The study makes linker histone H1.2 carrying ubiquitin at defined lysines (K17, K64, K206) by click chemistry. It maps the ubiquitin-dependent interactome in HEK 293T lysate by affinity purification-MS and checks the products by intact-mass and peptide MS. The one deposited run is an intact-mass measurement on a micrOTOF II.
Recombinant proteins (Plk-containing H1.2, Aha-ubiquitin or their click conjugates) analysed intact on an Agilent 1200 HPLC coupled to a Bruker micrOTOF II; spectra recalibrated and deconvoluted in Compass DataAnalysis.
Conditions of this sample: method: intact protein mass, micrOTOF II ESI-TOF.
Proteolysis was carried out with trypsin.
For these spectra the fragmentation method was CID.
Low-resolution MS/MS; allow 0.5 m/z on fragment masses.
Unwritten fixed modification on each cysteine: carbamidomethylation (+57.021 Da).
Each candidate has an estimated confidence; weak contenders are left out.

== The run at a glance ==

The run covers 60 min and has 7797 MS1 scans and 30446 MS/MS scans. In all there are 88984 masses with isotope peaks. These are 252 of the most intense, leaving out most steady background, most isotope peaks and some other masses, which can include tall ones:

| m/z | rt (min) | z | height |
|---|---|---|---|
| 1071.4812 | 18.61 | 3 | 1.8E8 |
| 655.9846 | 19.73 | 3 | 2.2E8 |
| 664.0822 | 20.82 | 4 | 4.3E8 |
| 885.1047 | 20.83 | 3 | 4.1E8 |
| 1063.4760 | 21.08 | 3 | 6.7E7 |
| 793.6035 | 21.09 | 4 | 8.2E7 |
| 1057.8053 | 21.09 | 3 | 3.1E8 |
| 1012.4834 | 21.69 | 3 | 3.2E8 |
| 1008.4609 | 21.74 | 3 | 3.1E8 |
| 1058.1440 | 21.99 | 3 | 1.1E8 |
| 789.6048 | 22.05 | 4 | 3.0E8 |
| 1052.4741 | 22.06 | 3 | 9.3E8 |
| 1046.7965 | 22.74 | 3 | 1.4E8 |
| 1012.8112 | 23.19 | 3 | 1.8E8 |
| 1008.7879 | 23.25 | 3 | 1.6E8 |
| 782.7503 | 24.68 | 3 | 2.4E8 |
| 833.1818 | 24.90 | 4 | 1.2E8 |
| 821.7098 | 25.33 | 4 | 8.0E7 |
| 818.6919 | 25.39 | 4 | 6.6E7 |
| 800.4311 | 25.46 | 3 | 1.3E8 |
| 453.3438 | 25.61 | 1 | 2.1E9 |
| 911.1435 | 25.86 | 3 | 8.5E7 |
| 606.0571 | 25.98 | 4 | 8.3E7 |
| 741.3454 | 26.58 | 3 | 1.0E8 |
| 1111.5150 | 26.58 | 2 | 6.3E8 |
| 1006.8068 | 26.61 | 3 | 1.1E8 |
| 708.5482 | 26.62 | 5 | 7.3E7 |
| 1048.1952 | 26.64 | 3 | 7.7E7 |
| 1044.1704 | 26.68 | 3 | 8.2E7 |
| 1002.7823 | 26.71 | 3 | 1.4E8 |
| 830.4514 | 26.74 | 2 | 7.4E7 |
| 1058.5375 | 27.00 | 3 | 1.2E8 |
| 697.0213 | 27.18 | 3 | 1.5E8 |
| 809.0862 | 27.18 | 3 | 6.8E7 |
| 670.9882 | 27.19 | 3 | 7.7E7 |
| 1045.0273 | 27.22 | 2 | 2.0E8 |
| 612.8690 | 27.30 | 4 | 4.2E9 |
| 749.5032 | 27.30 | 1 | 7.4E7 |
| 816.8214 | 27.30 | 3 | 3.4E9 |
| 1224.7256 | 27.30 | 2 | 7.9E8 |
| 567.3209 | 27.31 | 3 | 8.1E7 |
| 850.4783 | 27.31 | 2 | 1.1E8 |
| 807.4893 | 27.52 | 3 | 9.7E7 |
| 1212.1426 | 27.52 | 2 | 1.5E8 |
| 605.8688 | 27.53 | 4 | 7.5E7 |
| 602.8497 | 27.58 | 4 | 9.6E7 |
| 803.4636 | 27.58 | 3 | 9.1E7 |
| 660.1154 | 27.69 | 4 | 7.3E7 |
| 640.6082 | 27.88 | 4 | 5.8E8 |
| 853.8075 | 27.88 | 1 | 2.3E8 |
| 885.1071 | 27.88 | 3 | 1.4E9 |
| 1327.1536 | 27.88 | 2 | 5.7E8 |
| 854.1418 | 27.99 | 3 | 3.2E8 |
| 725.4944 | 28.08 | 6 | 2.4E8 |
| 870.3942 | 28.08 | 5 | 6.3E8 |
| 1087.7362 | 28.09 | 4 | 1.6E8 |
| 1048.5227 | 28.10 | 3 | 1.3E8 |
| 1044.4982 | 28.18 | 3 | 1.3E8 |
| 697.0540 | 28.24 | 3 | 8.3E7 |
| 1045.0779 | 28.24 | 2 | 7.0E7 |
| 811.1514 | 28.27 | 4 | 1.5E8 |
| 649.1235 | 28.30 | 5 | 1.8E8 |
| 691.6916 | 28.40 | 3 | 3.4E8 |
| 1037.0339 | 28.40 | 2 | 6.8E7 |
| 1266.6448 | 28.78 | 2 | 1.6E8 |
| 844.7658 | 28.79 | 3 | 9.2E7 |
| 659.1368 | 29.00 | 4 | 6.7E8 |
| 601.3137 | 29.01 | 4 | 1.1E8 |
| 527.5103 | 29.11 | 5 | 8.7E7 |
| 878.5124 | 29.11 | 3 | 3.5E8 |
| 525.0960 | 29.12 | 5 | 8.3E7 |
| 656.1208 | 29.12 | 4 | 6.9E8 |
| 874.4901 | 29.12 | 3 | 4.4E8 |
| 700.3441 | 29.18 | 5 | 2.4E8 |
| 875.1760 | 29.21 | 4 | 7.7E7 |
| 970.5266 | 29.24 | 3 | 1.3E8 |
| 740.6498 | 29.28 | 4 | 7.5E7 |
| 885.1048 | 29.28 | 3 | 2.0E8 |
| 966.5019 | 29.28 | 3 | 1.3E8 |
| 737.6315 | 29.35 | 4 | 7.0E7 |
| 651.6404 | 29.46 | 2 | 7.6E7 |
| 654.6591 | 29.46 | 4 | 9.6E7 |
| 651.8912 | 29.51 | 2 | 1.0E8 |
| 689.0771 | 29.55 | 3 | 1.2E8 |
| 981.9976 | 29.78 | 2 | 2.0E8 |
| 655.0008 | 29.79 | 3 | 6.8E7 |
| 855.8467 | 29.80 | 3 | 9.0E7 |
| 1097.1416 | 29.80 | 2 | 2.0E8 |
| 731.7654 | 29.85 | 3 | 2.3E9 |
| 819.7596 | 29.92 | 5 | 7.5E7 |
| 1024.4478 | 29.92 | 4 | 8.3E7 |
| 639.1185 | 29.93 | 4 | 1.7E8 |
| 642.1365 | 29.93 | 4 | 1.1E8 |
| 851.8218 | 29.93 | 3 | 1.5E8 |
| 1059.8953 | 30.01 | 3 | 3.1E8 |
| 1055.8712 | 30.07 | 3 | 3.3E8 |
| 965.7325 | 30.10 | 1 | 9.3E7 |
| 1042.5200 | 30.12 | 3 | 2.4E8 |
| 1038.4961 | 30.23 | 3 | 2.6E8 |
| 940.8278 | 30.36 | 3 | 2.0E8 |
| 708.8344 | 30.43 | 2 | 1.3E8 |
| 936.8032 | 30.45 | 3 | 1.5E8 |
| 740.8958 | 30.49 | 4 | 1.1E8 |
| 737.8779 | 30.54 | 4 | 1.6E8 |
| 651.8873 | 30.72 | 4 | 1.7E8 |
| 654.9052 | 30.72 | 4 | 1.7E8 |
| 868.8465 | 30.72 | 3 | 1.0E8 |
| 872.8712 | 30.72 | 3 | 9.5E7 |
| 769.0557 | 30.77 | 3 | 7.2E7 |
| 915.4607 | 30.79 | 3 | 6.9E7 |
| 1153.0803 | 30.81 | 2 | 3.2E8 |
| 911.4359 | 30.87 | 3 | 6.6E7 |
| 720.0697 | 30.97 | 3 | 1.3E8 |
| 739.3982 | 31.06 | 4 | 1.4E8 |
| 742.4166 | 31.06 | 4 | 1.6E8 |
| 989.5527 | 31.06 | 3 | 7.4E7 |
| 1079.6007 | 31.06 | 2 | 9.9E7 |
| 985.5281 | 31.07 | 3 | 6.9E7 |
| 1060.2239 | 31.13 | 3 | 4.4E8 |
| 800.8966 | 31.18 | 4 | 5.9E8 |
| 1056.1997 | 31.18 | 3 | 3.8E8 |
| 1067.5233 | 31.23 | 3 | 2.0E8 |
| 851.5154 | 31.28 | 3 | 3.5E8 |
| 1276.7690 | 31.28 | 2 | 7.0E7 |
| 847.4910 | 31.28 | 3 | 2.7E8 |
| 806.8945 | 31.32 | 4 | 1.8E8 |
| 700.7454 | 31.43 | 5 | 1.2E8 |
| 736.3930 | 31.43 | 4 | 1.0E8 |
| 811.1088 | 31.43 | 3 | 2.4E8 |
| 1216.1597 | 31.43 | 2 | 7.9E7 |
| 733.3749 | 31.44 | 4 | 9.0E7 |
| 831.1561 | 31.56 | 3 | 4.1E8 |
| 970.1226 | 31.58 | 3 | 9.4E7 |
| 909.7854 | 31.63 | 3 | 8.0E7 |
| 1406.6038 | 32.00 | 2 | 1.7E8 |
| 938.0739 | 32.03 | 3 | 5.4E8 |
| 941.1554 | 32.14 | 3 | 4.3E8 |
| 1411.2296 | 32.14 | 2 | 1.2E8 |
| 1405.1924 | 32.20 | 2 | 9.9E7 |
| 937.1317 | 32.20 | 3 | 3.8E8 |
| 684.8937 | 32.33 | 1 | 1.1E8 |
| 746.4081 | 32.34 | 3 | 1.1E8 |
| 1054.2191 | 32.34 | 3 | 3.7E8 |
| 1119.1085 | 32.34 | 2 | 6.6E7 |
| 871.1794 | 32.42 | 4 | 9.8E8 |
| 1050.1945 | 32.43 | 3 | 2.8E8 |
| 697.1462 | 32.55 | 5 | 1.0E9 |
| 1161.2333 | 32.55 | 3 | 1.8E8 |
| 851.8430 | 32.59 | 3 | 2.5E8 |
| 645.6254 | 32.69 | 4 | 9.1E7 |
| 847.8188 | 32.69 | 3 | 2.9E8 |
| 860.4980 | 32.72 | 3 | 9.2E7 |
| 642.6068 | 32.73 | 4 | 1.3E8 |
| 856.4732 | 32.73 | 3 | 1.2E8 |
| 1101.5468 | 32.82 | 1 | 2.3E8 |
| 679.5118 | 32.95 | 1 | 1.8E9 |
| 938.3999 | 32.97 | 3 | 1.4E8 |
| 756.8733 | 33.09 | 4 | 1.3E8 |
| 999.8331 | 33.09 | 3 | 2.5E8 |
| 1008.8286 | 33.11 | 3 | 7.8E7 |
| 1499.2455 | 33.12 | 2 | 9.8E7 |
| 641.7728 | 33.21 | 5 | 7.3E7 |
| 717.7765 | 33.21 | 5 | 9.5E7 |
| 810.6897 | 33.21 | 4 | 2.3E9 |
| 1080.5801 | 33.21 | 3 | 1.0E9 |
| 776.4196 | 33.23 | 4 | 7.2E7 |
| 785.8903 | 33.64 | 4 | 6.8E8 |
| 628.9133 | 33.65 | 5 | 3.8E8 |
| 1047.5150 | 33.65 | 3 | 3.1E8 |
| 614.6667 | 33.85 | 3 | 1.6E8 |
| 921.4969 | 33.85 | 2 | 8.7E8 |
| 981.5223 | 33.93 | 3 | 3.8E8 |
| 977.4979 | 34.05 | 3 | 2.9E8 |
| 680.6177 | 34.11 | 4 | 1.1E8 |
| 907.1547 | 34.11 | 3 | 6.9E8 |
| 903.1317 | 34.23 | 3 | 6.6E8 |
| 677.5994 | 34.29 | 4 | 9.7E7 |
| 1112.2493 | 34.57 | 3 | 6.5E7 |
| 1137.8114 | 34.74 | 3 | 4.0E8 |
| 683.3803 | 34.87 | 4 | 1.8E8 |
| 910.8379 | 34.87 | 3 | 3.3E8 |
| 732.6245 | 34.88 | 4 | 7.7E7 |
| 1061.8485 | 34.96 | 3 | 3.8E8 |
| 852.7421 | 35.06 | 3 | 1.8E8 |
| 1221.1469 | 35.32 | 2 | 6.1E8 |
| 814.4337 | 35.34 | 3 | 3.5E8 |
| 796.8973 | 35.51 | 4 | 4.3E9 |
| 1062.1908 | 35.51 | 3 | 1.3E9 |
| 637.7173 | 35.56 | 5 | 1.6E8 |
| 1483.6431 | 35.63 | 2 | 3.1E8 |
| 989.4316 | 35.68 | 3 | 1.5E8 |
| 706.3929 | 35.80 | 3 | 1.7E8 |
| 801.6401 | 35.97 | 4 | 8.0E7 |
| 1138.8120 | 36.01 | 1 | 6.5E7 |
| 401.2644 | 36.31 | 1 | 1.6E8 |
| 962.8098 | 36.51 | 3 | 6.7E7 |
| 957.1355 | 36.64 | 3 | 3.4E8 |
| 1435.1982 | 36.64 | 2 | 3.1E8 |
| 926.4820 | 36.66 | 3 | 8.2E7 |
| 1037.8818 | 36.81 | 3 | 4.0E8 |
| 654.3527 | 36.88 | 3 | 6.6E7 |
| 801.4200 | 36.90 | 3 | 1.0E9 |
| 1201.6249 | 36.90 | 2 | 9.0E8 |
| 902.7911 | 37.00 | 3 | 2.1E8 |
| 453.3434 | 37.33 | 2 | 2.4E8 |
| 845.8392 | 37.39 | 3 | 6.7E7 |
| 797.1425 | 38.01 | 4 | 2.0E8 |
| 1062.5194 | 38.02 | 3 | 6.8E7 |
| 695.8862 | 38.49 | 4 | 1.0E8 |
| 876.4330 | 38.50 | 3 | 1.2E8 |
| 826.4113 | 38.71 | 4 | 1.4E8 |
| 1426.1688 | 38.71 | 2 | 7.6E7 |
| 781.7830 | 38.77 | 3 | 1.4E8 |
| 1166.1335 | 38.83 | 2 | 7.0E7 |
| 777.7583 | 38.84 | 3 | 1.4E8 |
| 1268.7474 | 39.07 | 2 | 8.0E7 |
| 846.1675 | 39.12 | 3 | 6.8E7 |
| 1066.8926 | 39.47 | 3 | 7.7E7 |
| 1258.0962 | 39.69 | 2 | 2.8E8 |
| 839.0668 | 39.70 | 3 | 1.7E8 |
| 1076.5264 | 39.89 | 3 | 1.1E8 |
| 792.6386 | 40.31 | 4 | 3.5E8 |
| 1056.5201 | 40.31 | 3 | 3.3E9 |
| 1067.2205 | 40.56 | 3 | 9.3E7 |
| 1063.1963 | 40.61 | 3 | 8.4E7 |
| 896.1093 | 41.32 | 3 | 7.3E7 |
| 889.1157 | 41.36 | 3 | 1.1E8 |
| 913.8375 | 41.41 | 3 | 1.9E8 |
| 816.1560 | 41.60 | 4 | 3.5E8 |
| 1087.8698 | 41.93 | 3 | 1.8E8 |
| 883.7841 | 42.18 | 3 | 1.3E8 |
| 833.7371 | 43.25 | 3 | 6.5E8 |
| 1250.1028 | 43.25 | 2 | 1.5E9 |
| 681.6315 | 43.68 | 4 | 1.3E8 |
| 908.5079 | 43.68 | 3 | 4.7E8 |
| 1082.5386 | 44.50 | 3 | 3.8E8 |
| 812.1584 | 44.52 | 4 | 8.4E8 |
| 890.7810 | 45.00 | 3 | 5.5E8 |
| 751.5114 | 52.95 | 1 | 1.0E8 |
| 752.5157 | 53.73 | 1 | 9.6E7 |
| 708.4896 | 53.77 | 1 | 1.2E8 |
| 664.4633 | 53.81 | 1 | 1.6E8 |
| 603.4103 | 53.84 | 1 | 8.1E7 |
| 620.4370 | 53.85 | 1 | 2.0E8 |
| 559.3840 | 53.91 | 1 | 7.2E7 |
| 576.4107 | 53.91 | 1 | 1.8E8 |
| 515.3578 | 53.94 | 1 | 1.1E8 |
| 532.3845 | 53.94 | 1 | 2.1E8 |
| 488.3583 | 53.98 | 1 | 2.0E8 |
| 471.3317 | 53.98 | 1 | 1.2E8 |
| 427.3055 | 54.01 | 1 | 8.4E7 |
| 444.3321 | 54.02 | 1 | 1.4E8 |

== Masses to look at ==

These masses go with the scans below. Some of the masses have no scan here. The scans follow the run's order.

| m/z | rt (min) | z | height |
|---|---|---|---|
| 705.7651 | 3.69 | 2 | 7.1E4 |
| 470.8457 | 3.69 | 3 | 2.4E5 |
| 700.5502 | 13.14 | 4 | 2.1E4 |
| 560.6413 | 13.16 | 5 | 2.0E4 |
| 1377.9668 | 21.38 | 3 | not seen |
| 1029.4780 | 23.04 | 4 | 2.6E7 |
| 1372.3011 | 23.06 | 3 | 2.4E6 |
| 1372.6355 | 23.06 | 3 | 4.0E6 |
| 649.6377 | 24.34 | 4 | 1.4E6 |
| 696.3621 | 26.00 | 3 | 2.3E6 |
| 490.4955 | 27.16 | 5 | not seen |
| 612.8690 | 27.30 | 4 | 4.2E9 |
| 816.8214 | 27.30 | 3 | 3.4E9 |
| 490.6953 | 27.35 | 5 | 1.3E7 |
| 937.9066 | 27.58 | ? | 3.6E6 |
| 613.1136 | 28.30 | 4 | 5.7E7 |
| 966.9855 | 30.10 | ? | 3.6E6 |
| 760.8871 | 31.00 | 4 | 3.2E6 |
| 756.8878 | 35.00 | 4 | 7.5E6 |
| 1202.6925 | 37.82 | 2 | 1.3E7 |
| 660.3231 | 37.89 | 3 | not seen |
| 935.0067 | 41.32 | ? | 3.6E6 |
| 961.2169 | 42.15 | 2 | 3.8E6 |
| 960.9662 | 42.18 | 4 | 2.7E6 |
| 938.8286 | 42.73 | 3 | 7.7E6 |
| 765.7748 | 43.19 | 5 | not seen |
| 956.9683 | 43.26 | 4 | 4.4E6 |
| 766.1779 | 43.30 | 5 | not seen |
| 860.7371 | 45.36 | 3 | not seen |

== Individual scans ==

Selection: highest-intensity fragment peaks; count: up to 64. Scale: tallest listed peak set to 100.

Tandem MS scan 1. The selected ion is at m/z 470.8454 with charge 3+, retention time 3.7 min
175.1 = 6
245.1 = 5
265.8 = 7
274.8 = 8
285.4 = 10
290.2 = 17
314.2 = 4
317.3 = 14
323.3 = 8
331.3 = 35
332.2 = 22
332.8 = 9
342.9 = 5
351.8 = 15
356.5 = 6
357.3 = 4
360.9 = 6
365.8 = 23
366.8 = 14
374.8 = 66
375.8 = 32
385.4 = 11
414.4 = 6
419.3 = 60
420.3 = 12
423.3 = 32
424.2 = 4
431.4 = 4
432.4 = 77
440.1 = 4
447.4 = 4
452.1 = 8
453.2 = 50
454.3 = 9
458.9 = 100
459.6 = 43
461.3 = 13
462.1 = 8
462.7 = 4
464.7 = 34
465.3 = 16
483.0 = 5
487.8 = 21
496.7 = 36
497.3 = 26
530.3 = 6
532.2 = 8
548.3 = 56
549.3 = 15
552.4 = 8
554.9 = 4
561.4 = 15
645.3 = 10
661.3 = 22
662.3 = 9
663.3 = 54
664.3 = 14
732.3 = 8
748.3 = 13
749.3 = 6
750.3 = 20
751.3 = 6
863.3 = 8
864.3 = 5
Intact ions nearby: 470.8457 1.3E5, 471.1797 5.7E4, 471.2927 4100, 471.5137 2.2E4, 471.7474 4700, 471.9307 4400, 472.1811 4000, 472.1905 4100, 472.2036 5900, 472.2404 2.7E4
Peptide matches:
* FHSCESDEEDR: 0.99
Assignments:
175.1 → y1
274.8 → y4++
290.2 → y2
331.3 → b5++
365.8 → b6-H2O++
374.8 → b6++
419.3 → y3
420.3 → y3 isotope
423.3 → b7-H2O++
432.4 → b7++
487.8 → b8-H2O++
496.7 → b8++
530.3 → y4-H2O
532.2 → b4
548.3 → y4
549.3 → y4 isotope
552.4 → b9-H2O++
561.4 → b9++
645.3 → y5-H2O
661.3 → b5
662.3 → b5 isotope
663.3 → y5
664.3 → y5 isotope
732.3 → y6-H2O
748.3 → b6
749.3 → b6 isotope
750.3 → y6
751.3 → y6 isotope
863.3 → b7
864.3 → b7 isotope

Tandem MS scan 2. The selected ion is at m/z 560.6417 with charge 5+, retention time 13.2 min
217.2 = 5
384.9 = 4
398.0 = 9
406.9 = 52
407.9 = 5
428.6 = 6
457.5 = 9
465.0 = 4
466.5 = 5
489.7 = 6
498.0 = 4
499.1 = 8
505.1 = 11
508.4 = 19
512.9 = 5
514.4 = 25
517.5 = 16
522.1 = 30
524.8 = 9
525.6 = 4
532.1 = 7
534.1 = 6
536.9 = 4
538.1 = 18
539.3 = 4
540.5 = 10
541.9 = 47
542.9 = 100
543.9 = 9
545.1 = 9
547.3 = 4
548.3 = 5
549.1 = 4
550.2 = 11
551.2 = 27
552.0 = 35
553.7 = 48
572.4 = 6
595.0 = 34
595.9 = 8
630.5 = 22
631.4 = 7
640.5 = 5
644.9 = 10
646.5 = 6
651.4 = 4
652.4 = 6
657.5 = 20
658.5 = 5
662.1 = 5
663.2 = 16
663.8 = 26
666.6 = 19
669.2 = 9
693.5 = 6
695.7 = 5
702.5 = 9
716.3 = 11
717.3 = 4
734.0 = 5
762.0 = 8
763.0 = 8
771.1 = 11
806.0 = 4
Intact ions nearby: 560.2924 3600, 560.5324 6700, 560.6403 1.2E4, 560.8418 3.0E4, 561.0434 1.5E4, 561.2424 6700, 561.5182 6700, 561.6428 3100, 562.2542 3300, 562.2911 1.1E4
Peptide matches:
* HSCESDEEDRASHASSSDWTPRPR: 0.99
Assignments:
406.9 → y6++
514.4 → b13+++ or b4
538.1 → b14+++
545.1 → b9++
595.0 → y10++
630.5 → y11++
702.5 → b12++
716.3 → b6
717.3 → b6 isotope
771.1 → b13++

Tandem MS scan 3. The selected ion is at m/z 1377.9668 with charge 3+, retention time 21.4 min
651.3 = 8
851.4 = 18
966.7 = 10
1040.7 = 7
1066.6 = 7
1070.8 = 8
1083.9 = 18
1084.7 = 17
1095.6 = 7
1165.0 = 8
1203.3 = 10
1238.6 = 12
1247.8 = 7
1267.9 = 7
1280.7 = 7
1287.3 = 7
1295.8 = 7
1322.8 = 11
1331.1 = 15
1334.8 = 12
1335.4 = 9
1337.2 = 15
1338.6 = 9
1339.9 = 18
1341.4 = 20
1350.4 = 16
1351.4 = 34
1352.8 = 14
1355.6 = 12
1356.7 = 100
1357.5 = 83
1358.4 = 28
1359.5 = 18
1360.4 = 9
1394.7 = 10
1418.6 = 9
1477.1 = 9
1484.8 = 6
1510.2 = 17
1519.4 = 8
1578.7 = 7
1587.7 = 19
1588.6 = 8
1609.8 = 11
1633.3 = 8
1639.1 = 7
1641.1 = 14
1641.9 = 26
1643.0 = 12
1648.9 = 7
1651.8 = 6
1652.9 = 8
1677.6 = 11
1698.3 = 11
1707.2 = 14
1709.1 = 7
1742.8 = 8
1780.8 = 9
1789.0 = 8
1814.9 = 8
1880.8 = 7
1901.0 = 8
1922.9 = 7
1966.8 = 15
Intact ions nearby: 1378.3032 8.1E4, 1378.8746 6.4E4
Peptide matches:
* LM[Oxidation]EIAQQQHAQQQ[Deamidated]TAGADASANNAKDDDVVDAEFEEVK: 0.20
* LM[Oxidation]EIAQQQHAQ[Deamidated]QQTAGADASANNAKDDDVVDAEFEEVK: 0.15
* LM[Oxidation]EIAQQQHAQQQTAGADASANNAKDDDVVDAEFEEVK with an M+1 precursor: 0.15
* LM[Oxidation]EIAQQQHAQQQTAGADASANN[Deamidated]AKDDDVVDAEFEEVK: 0.10
Assignments for the leading candidate:
651.3 → y5
851.4 → y7
966.7 → y8
1083.9 → y20++
1095.6 → b9
1355.6 → y26++
1394.7 → y12
1484.8 → b28++
1510.2 → y29-H2O++
1519.4 → y29++
1578.7 → y30-H2O++
1587.7 → y30++
1641.1 → b31++
1651.8 → y31++
1652.9 → b14
1780.8 → b16
1814.9 → b34++
1966.8 → b18

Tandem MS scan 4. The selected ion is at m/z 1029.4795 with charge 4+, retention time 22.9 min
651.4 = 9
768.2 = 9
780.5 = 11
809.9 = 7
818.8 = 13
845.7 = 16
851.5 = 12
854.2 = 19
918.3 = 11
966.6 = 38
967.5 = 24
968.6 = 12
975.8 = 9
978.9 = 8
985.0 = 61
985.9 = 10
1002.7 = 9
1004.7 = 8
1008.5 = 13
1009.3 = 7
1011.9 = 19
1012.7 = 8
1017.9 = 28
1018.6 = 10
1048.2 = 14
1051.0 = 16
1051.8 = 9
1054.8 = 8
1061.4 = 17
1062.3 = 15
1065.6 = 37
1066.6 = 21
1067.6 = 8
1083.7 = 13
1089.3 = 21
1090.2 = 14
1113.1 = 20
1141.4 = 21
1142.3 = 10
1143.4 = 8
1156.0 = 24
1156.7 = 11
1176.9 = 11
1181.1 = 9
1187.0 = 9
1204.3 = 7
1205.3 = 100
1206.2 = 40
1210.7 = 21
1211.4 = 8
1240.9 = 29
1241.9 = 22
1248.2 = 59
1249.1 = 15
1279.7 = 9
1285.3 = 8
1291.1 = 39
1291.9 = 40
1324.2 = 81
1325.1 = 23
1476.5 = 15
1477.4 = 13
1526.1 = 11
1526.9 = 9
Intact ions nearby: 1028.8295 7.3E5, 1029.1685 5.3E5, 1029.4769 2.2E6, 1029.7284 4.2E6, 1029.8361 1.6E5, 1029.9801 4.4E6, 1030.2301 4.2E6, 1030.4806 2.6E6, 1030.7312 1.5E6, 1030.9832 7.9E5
Peptide matches:
* LMEIAQQQHAQQQTAGADASANNAKDDDVVDAEFEEVK: 0.98
Assignments:
651.4 → y5
780.5 → y6
851.5 → y7
854.2 → b15++
918.3 → b17++
966.6 → y8
967.5 → y8 isotope
975.8 → b18++
1004.7 → y18++
1048.2 → y19++
1054.8 → b20++
1061.4 → b9-H2O
1065.6 → y9
1066.6 → y9 isotope
1083.7 → y20++
1141.4 → y21++
1176.9 → y22++
1205.3 → y23++
1240.9 → y24++
1248.2 → y35+++
1279.7 → y11
1291.1 → y25++ or y36+++
1476.5 → b28++
1526.1 → b29++

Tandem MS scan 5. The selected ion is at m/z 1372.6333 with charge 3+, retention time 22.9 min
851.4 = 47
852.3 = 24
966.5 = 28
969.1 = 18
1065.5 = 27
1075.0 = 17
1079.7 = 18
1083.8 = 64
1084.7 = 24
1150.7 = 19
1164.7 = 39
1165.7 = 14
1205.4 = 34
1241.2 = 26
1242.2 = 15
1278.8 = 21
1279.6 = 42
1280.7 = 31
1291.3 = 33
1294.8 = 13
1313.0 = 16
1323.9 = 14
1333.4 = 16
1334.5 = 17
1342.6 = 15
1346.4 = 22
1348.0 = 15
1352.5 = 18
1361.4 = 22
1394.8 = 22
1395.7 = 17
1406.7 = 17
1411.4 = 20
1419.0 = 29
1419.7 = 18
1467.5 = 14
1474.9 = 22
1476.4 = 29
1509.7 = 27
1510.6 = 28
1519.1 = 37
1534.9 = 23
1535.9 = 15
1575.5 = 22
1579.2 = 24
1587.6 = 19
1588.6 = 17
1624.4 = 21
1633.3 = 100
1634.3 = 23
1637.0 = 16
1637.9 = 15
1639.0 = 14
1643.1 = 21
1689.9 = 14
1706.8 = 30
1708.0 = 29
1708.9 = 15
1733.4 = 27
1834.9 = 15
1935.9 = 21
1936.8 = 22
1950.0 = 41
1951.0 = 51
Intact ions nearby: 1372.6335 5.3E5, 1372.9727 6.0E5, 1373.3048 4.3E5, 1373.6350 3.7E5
Peptide matches:
* LMEIAQQQHAQQQTAGADASANN[Deamidated]AKDDDVVDAEFEEVK: 0.45
* LMEIAQQQHAQQQTAGADASAN[Deamidated]NAKDDDVVDAEFEEVK: 0.30
* LMEIAQQQHAQQQ[Deamidated]TAGADASANNAKDDDVVDAEFEEVK: 0.10
Assignments for the leading candidate:
851.4 → y7
852.3 → y7 isotope
966.5 → y8
1065.5 → y9
1079.7 → b9
1083.8 → y20++
1150.7 → b10
1164.7 → y10
1165.7 → y10 isotope
1205.4 → y23++ or b34+++
1241.2 → y24++
1278.8 → b11
1279.6 → y11
1280.7 → y11 isotope
1406.7 → b12
1509.7 → y13
1519.1 → y29++
1534.9 → b13
1535.9 → b13 isotope
1587.6 → y30++
1624.4 → b31-H2O++
1633.3 → b31++
1706.8 → b15 or y32-H2O++
1708.9 → y15
1733.4 → b33++
1834.9 → b17
1935.9 → b36++
1950.0 → b18
1951.0 → b18 isotope

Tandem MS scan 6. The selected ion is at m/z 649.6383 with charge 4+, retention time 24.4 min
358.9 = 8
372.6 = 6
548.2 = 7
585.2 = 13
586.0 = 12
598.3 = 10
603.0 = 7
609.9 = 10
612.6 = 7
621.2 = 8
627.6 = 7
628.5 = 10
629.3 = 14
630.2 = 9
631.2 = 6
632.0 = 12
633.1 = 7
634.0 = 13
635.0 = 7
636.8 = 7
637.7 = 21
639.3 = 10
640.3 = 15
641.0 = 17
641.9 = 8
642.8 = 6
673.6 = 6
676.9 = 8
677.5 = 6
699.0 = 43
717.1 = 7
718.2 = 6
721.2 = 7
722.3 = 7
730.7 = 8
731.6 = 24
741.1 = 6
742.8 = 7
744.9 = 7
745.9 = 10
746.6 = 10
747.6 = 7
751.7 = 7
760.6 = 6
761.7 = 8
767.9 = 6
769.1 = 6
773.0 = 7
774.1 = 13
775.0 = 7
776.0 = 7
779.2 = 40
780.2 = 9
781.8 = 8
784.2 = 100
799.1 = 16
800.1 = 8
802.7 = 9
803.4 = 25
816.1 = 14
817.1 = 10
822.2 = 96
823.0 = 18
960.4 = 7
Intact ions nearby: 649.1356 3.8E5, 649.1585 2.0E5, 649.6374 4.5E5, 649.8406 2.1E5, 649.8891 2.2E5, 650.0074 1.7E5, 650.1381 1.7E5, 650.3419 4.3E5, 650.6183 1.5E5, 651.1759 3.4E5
Peptide matches: unassigned

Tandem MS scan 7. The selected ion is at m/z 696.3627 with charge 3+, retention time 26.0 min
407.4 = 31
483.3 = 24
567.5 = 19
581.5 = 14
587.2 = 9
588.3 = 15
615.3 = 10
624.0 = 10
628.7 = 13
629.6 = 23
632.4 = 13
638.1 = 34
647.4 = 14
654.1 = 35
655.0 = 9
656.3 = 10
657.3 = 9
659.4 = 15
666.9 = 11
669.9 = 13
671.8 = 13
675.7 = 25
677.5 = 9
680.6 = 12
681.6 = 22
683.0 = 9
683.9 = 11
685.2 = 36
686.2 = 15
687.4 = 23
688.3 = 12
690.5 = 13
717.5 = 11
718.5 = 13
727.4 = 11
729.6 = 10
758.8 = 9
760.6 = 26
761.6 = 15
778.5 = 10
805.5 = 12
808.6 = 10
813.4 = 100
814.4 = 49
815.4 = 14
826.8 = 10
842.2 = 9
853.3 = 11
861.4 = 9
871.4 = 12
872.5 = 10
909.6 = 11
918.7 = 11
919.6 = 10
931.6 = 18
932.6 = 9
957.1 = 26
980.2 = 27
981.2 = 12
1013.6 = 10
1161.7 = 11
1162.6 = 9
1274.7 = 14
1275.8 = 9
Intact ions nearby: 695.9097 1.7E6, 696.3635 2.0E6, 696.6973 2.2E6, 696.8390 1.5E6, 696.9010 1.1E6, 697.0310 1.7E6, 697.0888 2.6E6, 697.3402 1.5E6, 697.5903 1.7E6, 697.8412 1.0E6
Peptide matches:
* KPEIVFFGENLPEQFHR: 0.99
Assignments:
407.4 → y6++
567.5 → b5
581.5 → b10++
587.2 → y4
638.1 → b11++
654.1 → y16+++
687.4 → y11++
690.5 → precursor-H2O+++
813.4 → y6
814.4 → y6 isotope
861.4 → b7
918.7 → b8
931.6 → y15++
957.1 → b16++
980.2 → y16++
1161.7 → b10
1162.6 → b10 isotope
1274.7 → b11
1275.8 → b11 isotope

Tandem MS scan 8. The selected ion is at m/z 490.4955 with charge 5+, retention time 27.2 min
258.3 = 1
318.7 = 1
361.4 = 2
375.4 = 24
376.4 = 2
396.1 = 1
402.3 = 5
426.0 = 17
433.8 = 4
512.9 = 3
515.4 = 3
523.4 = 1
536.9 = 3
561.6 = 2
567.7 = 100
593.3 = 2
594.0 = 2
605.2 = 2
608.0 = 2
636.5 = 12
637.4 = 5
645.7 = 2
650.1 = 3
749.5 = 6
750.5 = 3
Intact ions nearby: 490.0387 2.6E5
Peptide matches:
* VRPVALIPSSIPHEVPQILINR: 0.90
Assignments:
375.4 → b7++
402.3 → y3
515.4 → y4
523.4 → b5
567.7 → b11++ or y15+++
636.5 → b6
637.4 → b6 isotope

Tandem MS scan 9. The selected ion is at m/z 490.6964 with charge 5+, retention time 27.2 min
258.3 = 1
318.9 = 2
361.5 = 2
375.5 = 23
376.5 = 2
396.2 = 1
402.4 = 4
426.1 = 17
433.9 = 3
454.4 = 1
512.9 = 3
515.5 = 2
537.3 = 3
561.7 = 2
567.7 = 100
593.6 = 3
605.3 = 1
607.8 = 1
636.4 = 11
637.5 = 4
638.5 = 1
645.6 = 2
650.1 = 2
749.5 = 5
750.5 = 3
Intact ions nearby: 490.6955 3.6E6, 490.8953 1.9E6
Peptide matches:
* VRPVALIPSSIPHEVPQILINR with an M+1 precursor: 0.90
Assignments:
375.5 → b7++
402.4 → y3
515.5 → y4
567.7 → b11++ or y15+++
636.4 → b6
637.5 → b6 isotope

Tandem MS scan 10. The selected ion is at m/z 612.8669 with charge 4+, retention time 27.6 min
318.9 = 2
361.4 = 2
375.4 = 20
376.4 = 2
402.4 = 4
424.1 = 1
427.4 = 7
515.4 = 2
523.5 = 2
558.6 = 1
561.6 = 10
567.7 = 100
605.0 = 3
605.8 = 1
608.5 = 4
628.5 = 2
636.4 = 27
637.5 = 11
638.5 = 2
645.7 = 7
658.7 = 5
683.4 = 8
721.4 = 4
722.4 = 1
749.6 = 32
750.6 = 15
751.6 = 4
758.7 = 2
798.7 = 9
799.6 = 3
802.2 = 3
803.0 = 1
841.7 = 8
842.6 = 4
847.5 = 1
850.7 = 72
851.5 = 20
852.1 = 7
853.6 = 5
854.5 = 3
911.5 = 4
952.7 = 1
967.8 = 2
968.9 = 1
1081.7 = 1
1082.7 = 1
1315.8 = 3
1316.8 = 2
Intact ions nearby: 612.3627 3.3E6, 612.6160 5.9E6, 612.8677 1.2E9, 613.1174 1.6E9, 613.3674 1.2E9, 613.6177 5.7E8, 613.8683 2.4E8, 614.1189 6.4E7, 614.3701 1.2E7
Same neutral mass as scan 8, at another charge and at about the same time. The peaks in common include scan 8's b6, b7++, y3 and y4.
Peptide matches:
* VRPVALIPSSIPHEVPQILINR: 0.99
Assignments:
318.9 → b6++
375.4 → b7++
402.4 → y3
427.4 → y7++
515.4 → y4
561.6 → y15-H2O+++
567.7 → b11++ or y15+++
628.5 → y5
636.4 → b6
637.5 → b6 isotope
658.7 → y11++
683.4 → b19+++
749.6 → b7
750.6 → b7 isotope
798.7 → b15++
802.2 → y14++
850.7 → y15++
853.6 → y7
854.5 → y7 isotope
967.8 → b18++
1315.8 → y11
1316.8 → y11 isotope

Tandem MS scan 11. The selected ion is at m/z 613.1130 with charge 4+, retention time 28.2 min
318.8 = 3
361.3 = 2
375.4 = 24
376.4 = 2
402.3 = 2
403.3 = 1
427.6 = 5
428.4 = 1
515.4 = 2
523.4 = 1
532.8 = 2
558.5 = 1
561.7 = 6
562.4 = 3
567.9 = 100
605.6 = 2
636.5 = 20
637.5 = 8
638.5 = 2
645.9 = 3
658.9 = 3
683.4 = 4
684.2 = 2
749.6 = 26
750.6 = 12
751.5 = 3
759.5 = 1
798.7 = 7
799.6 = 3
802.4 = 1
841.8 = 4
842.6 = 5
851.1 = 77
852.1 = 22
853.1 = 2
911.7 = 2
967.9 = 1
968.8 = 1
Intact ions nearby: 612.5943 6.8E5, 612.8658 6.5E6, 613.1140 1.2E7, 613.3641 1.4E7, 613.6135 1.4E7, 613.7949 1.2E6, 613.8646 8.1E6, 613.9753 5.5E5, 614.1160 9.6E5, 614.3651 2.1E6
Relative to scan 8, the neutral mass is about 0.98 Da heavier. The peaks in common include that scan's b6, b7++ and y3.
Peptide matches:
* VRPVALIPSSIPHEVPQ[Deamidated]ILINR: 0.80
* VRPVALIPSSIPHEVPQILIN[Deamidated]R: 0.05
Assignments for the leading candidate:
318.8 → b6++
375.4 → b7++
402.3 → y3
605.6 → y16+++
636.5 → b6
637.5 → b6 isotope
658.9 → y11++
749.6 → b7
750.6 → b7 isotope
798.7 → b15++
851.1 → y15++
911.7 → b17++

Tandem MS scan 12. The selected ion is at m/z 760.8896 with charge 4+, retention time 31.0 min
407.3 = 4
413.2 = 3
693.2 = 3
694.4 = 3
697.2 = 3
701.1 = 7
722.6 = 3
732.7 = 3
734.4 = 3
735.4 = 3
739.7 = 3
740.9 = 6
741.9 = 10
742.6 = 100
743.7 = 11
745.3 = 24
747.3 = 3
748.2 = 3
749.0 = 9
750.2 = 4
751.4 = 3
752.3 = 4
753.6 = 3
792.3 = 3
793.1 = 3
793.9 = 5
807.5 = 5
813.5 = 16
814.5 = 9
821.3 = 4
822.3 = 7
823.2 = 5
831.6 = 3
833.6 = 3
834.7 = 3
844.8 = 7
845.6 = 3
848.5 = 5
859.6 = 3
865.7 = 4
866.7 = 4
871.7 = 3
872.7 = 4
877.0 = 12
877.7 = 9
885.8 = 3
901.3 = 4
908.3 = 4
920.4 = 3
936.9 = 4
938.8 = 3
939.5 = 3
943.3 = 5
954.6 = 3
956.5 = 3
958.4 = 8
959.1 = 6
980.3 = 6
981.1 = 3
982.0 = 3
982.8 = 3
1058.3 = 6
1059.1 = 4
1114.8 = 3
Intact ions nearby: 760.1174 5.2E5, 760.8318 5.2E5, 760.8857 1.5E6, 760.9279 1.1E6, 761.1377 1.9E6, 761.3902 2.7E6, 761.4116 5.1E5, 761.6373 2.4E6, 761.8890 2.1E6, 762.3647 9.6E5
Peptide matches:
* PADEPLAIM[Oxidation]KPEIVFFGENLPEQFHR: 0.99
Assignments:
413.2 → b4
694.4 → b7
745.3 → y18+++
807.5 → b8
813.5 → y6
814.5 → y6 isotope
877.0 → y22+++
954.6 → b9
958.4 → y24+++

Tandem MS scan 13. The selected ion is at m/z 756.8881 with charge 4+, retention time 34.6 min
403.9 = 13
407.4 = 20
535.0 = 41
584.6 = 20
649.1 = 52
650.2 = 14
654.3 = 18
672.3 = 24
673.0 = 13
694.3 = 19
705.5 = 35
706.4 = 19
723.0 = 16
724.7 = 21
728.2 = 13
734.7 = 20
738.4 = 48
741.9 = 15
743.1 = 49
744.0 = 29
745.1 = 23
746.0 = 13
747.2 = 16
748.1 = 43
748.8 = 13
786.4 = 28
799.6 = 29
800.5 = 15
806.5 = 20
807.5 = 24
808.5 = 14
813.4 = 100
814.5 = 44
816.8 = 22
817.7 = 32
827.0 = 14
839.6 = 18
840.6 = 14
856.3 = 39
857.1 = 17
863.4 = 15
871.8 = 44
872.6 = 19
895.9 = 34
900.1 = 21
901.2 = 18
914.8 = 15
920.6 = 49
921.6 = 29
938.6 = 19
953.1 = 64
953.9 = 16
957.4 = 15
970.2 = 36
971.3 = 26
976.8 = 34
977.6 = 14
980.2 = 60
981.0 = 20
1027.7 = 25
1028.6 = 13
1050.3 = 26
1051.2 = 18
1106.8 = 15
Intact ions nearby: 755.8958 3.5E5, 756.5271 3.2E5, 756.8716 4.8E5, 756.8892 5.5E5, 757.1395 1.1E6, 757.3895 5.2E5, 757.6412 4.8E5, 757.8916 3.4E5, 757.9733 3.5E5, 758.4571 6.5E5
Against scan 12, this peptide measures about 16.01 Da lighter. Recurring here: scan 12's b7, b8 and y6. Shifted by that mass, divided by the ion's charge: scan 12's b9 to 938.6, y22+++ to 871.8, y24+++ to 953.1.
Peptide matches:
* PADEPLAIMKPEIVFFGENLPEQFHR: 0.90
Assignments:
407.4 → y6++
694.3 → b7
807.5 → b8
808.5 → b8 isotope
813.4 → y6
814.5 → y6 isotope
871.8 → y22+++
900.1 → b16++
938.6 → b9
953.1 → y24+++
976.8 → y25+++
980.2 → y16++
1050.3 → b19++
1106.8 → b20++

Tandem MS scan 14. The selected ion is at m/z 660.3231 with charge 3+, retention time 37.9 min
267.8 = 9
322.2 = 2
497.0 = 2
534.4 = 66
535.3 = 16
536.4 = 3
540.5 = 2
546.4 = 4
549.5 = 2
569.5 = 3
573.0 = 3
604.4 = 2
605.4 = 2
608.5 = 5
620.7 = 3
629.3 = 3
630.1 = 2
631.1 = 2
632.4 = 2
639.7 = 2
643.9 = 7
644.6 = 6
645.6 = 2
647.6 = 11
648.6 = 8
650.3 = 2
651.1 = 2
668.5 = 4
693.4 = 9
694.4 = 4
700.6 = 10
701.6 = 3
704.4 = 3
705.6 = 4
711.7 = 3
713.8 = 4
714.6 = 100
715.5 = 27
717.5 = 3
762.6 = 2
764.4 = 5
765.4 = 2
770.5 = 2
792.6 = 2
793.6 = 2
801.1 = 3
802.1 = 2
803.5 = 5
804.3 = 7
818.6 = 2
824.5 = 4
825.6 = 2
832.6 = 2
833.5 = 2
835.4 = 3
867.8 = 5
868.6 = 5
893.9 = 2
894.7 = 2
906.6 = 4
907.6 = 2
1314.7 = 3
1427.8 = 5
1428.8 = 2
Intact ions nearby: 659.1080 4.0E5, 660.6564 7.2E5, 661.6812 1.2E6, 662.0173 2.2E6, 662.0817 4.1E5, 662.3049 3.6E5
Peptide matches:
* DKEMLEDLVAAAFNDAAR: 0.90
Assignments:
546.4 → y5
573.0 → b10++
643.9 → b12++
693.4 → y6
694.4 → y6 isotope
717.5 → b13++
764.4 → y7
765.4 → y7 isotope
804.3 → y15++
835.4 → y8
906.6 → y9
907.6 → y9 isotope

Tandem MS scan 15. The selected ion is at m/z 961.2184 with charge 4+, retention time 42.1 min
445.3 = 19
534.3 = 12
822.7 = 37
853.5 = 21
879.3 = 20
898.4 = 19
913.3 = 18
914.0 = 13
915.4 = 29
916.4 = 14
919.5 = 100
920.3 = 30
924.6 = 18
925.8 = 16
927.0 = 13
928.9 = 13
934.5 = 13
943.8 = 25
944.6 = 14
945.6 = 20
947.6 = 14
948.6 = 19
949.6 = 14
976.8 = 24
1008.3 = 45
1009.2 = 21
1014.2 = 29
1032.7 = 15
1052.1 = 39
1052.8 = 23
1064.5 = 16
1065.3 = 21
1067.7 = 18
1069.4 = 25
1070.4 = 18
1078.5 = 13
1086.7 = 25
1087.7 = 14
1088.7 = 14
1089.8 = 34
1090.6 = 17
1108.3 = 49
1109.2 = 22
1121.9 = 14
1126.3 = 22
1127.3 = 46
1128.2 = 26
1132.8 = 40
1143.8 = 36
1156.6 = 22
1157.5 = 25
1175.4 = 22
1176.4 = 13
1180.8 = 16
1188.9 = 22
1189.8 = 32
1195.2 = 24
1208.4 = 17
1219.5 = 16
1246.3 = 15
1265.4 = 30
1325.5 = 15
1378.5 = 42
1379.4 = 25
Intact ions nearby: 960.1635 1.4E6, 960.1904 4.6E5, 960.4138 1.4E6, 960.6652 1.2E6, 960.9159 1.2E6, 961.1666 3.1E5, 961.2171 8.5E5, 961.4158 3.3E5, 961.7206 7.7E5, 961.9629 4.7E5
Peptide matches:
* CDGEIINIGNPENEASIEELGEM[Oxidation]LLASFEKHPLR with an M+1 precursor: 0.85
Assignments:
822.7 → y14++
898.4 → b8-NH3
914.0 → b17++
915.4 → b8
916.4 → b8 isotope
919.5 → y24+++
1008.3 → y17++
1052.1 → y28+++
1064.5 → y18++
1069.4 → b10-NH3
1070.4 → b10-NH3 isotope
1086.7 → b10
1087.7 → b10 isotope
1089.8 → y29+++
1108.3 → y19++
1127.3 → y30+++
1143.8 → y20++
1208.4 → y21++
1265.4 → y22++
1378.5 → y24++

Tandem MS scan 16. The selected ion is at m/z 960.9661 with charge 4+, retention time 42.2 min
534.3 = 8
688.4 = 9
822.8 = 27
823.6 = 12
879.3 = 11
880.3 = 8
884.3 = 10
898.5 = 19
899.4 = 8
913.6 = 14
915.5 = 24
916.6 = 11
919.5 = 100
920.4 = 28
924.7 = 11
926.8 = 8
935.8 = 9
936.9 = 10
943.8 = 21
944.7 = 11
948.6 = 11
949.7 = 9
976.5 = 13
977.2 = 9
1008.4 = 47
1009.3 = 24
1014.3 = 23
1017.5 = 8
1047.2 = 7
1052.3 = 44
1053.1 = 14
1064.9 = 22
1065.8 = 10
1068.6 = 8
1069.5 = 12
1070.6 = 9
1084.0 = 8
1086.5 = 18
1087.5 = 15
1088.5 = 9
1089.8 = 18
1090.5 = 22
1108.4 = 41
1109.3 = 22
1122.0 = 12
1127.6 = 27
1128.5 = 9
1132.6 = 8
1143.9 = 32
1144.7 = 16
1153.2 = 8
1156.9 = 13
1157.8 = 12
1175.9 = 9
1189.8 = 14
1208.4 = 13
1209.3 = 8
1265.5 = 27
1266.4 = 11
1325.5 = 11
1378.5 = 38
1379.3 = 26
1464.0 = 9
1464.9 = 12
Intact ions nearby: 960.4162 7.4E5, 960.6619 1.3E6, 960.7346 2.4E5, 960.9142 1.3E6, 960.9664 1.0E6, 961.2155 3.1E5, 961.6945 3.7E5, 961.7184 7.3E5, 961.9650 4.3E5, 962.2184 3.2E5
Peptide matches:
* CDGEIINIGNPENEASIEELGEM[Oxidation]LLASFEKHPLR: 0.98
Assignments:
688.4 → b6
898.5 → b8-NH3
899.4 → b8-NH3 isotope
915.5 → b8
916.6 → b8 isotope
919.5 → y24+++
976.5 → y26+++
1008.4 → y17++
1052.3 → y28+++
1064.9 → y18++
1068.6 → b10-H2O
1069.5 → b10-NH3
1070.6 → b10-NH3 isotope
1086.5 → b10
1087.5 → b10 isotope
1108.4 → y19++
1143.9 → y20++
1208.4 → y21++
1265.5 → y22++
1378.5 → y24++
1464.0 → y26++

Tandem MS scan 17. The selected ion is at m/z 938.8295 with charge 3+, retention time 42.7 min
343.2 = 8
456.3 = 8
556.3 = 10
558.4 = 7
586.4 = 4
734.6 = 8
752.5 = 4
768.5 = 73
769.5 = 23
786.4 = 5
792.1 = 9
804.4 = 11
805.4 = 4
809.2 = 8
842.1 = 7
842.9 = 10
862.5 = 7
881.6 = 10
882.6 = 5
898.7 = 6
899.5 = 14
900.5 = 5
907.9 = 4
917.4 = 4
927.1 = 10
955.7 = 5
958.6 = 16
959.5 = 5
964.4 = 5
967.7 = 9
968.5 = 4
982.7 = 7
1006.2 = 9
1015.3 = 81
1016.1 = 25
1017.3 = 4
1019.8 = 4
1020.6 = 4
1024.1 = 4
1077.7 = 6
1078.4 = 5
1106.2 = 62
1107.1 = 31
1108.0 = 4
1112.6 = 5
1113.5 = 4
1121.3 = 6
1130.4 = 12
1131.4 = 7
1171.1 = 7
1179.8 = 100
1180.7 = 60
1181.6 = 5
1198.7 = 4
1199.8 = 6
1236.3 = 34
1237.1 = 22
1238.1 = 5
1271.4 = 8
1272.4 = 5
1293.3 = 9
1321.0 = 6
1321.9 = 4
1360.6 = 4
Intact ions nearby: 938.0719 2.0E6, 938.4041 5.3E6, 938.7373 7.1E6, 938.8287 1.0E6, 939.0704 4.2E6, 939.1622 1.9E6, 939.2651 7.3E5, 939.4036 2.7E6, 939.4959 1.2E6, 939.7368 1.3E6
Peptide matches:
* AAQEGVTFCPLSELLSETLPLGQVVR: 0.90
Assignments:
556.3 → b6
558.4 → y5
752.5 → b14++
768.5 → y7
769.5 → y7 isotope
786.4 → b8-H2O
804.4 → b8
805.4 → b8 isotope
881.6 → y8
882.6 → y8 isotope
958.6 → b18-H2O++
964.4 → b9
967.7 → b18++
982.7 → y9
1006.2 → y18++
1015.3 → b19-H2O++
1024.1 → b19++
1130.4 → y20++
1179.8 → y21++
1198.7 → y11
1271.4 → b24++

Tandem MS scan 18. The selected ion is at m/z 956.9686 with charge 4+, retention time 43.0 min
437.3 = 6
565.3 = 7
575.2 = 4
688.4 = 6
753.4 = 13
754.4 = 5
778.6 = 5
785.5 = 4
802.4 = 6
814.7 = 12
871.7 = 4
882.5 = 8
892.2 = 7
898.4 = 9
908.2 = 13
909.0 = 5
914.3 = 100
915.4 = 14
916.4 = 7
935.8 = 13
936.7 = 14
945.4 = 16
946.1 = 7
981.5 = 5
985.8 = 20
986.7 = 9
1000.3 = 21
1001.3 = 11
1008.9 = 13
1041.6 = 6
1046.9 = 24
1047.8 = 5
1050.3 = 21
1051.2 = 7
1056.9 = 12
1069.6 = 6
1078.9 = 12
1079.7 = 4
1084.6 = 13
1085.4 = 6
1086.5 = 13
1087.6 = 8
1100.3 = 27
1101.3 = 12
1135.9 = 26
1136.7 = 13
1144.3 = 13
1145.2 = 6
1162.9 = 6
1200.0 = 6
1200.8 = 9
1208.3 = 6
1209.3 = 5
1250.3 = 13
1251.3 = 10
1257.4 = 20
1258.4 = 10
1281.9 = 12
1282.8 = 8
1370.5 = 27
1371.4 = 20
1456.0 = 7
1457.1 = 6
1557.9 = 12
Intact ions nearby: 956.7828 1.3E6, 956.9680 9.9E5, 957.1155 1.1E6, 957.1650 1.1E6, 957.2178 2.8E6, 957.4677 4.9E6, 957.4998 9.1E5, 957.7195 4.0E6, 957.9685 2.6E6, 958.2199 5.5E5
Against scan 16, this peptide measures about 15.99 Da lighter. Recurring here: that scan's b6 and b10. Shifted by that mass, divided by the ion's charge: that scan's y17++ to 1000.3, y18++ to 1056.9, y19++ to 1100.3, y20++ to 1135.9, y21++ to 1200.0.
Peptide matches:
* CDGEIINIGNPENEASIEELGEMLLASFEKHPLR: 0.90
Assignments:
575.2 → b5
688.4 → b6
802.4 → b7
814.7 → y14++
898.4 → b8-NH3
914.3 → b17++
935.8 → y16++
1000.3 → y17++
1008.9 → y27+++
1046.9 → y28+++
1056.9 → y18++
1069.6 → b10-NH3
1084.6 → y9
1086.5 → b10
1087.6 → b10 isotope
1100.3 → y19++
1135.9 → y20++
1200.0 → y21++
1257.4 → y22++
1370.5 → y24++
1456.0 → y26++

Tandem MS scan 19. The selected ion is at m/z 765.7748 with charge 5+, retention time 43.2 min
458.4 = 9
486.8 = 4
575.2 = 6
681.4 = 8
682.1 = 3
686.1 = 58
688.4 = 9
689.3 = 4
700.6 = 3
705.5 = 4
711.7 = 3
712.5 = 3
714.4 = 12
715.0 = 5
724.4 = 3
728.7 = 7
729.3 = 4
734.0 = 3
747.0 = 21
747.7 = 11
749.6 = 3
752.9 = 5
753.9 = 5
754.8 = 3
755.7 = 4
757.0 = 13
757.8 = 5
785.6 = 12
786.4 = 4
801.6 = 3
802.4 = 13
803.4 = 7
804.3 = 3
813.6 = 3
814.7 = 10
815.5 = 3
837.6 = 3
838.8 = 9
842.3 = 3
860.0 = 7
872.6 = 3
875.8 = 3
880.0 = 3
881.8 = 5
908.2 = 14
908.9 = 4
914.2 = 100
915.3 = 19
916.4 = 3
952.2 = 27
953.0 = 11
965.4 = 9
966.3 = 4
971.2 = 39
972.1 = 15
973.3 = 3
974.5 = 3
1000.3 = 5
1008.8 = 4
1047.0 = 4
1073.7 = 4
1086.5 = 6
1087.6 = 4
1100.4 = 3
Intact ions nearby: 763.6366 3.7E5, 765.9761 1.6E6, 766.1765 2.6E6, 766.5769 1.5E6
The same neutral mass as scan 18, in a different charge state and at about the same time. Recurring here: that scan's b5, b6, b7, b10 and y14++.
Peptide matches:
* CDGEIINIGNPENEASIEELGEMLLASFEKHPLR: 0.90
Assignments:
458.4 → b8++
575.2 → b5
688.4 → b6
689.3 → b6 isotope
802.4 → b7
803.4 → b7 isotope
814.7 → y14++
838.8 → y22+++
914.2 → b17++ or y24+++
952.2 → y25+++
971.2 → y26+++
1086.5 → b10
1087.6 → b10 isotope

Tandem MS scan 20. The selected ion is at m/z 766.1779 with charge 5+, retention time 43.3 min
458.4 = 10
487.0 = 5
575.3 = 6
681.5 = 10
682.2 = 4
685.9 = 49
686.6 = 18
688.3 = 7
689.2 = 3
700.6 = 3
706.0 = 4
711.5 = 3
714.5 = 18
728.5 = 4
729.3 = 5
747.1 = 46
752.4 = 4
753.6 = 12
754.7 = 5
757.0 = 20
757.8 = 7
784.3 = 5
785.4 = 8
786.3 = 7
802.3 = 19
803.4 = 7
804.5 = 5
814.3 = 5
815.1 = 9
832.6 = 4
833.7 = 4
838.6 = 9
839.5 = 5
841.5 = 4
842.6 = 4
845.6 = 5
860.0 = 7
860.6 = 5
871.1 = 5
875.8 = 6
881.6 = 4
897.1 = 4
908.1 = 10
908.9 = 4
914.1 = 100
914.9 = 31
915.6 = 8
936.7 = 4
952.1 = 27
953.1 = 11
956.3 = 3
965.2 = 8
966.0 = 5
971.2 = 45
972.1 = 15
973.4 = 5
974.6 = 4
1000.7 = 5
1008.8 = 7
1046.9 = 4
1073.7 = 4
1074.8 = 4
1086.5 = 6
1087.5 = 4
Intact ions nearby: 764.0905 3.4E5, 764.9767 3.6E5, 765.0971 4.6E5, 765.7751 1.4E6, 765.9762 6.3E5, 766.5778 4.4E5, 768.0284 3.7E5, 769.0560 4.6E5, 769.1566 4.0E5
Peptide matches:
* CDGEIINIGNPENEASIEELGEMLLASFEKHPLR with an M+2 precursor: 0.85
Assignments:
458.4 → b8++
575.3 → b5
688.3 → b6
689.2 → b6 isotope
802.3 → b7
803.4 → b7 isotope
838.6 → y22+++
914.1 → b17++ or y24+++
915.6 → b8
952.1 → y25+++
971.2 → y26+++
1086.5 → b10
1087.5 → b10 isotope

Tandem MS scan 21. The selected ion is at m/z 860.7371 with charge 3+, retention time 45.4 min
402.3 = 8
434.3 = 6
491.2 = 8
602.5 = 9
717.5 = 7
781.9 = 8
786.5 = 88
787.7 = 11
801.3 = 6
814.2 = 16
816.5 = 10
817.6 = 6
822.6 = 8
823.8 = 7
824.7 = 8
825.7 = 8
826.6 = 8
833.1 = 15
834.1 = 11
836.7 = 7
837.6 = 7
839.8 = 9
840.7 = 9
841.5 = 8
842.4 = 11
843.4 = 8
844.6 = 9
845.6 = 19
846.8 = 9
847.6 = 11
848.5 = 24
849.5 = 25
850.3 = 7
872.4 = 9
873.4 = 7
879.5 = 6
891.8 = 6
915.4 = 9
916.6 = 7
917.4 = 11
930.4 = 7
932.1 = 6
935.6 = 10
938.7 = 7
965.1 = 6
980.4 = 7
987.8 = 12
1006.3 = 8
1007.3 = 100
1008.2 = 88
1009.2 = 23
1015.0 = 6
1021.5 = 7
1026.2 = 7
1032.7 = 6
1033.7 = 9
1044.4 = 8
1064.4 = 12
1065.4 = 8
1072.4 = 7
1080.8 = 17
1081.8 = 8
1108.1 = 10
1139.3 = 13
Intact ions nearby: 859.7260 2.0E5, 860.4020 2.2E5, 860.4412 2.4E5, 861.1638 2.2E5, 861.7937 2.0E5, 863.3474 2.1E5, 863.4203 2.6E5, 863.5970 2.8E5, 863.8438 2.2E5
Peptide matches:
* SLYGDYDTPQDFLEAFDSLVQR with an M+1 precursor: 0.90
Assignments:
402.3 → y3
602.5 → y5
717.5 → y6
786.5 → a7
814.2 → b7
833.1 → y14++
849.5 → b15-H2O++
915.4 → b8
917.4 → y8-H2O
935.6 → y8
1064.4 → y9
1065.4 → y9 isotope
1139.3 → b20++

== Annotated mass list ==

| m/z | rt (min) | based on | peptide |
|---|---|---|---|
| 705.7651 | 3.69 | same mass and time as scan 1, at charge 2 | FHSCESDEEDR |
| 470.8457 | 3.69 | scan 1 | FHSCESDEEDR |
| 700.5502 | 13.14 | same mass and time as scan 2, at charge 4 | HSCESDEEDRASHASSSDWTPRPR |
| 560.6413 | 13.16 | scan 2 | HSCESDEEDRASHASSSDWTPRPR |
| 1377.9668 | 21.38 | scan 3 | LM[Oxidation]EIAQQQHAQQQ[Deamidated]TAGADASANNAKDDDVVDAEFEEVK (only a guess) |
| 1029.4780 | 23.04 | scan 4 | LMEIAQQQHAQQQTAGADASANNAKDDDVVDAEFEEVK |
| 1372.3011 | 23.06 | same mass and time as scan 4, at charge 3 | LMEIAQQQHAQQQTAGADASANNAKDDDVVDAEFEEVK |
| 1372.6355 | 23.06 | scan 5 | LMEIAQQQHAQQQTAGADASANN[Deamidated]AKDDDVVDAEFEEVK (only a guess) |
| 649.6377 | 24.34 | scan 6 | not assigned |
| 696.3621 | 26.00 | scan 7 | KPEIVFFGENLPEQFHR |
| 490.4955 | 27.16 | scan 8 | VRPVALIPSSIPHEVPQILINR |
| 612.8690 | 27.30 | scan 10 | VRPVALIPSSIPHEVPQILINR |
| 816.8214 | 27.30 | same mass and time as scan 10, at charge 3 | VRPVALIPSSIPHEVPQILINR |
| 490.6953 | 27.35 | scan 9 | VRPVALIPSSIPHEVPQILINR with an M+1 precursor |
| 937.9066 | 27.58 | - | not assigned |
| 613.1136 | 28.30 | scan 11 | VRPVALIPSSIPHEVPQ[Deamidated]ILINR (site uncertain) |
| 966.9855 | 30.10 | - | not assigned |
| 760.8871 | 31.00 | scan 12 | PADEPLAIM[Oxidation]KPEIVFFGENLPEQFHR |
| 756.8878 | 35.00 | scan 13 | PADEPLAIMKPEIVFFGENLPEQFHR |
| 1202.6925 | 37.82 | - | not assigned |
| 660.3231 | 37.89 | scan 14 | DKEMLEDLVAAAFNDAAR |
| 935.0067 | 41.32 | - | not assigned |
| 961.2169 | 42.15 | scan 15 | CDGEIINIGNPENEASIEELGEM[Oxidation]LLASFEKHPLR with an M+1 precursor |
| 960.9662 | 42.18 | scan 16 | CDGEIINIGNPENEASIEELGEM[Oxidation]LLASFEKHPLR |
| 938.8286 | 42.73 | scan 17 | AAQEGVTFCPLSELLSETLPLGQVVR |
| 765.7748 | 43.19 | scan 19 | CDGEIINIGNPENEASIEELGEMLLASFEKHPLR |
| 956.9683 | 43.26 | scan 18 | CDGEIINIGNPENEASIEELGEMLLASFEKHPLR |
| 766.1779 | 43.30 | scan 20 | CDGEIINIGNPENEASIEELGEMLLASFEKHPLR with an M+2 precursor |
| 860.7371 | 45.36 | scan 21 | SLYGDYDTPQDFLEAFDSLVQR with an M+1 precursor |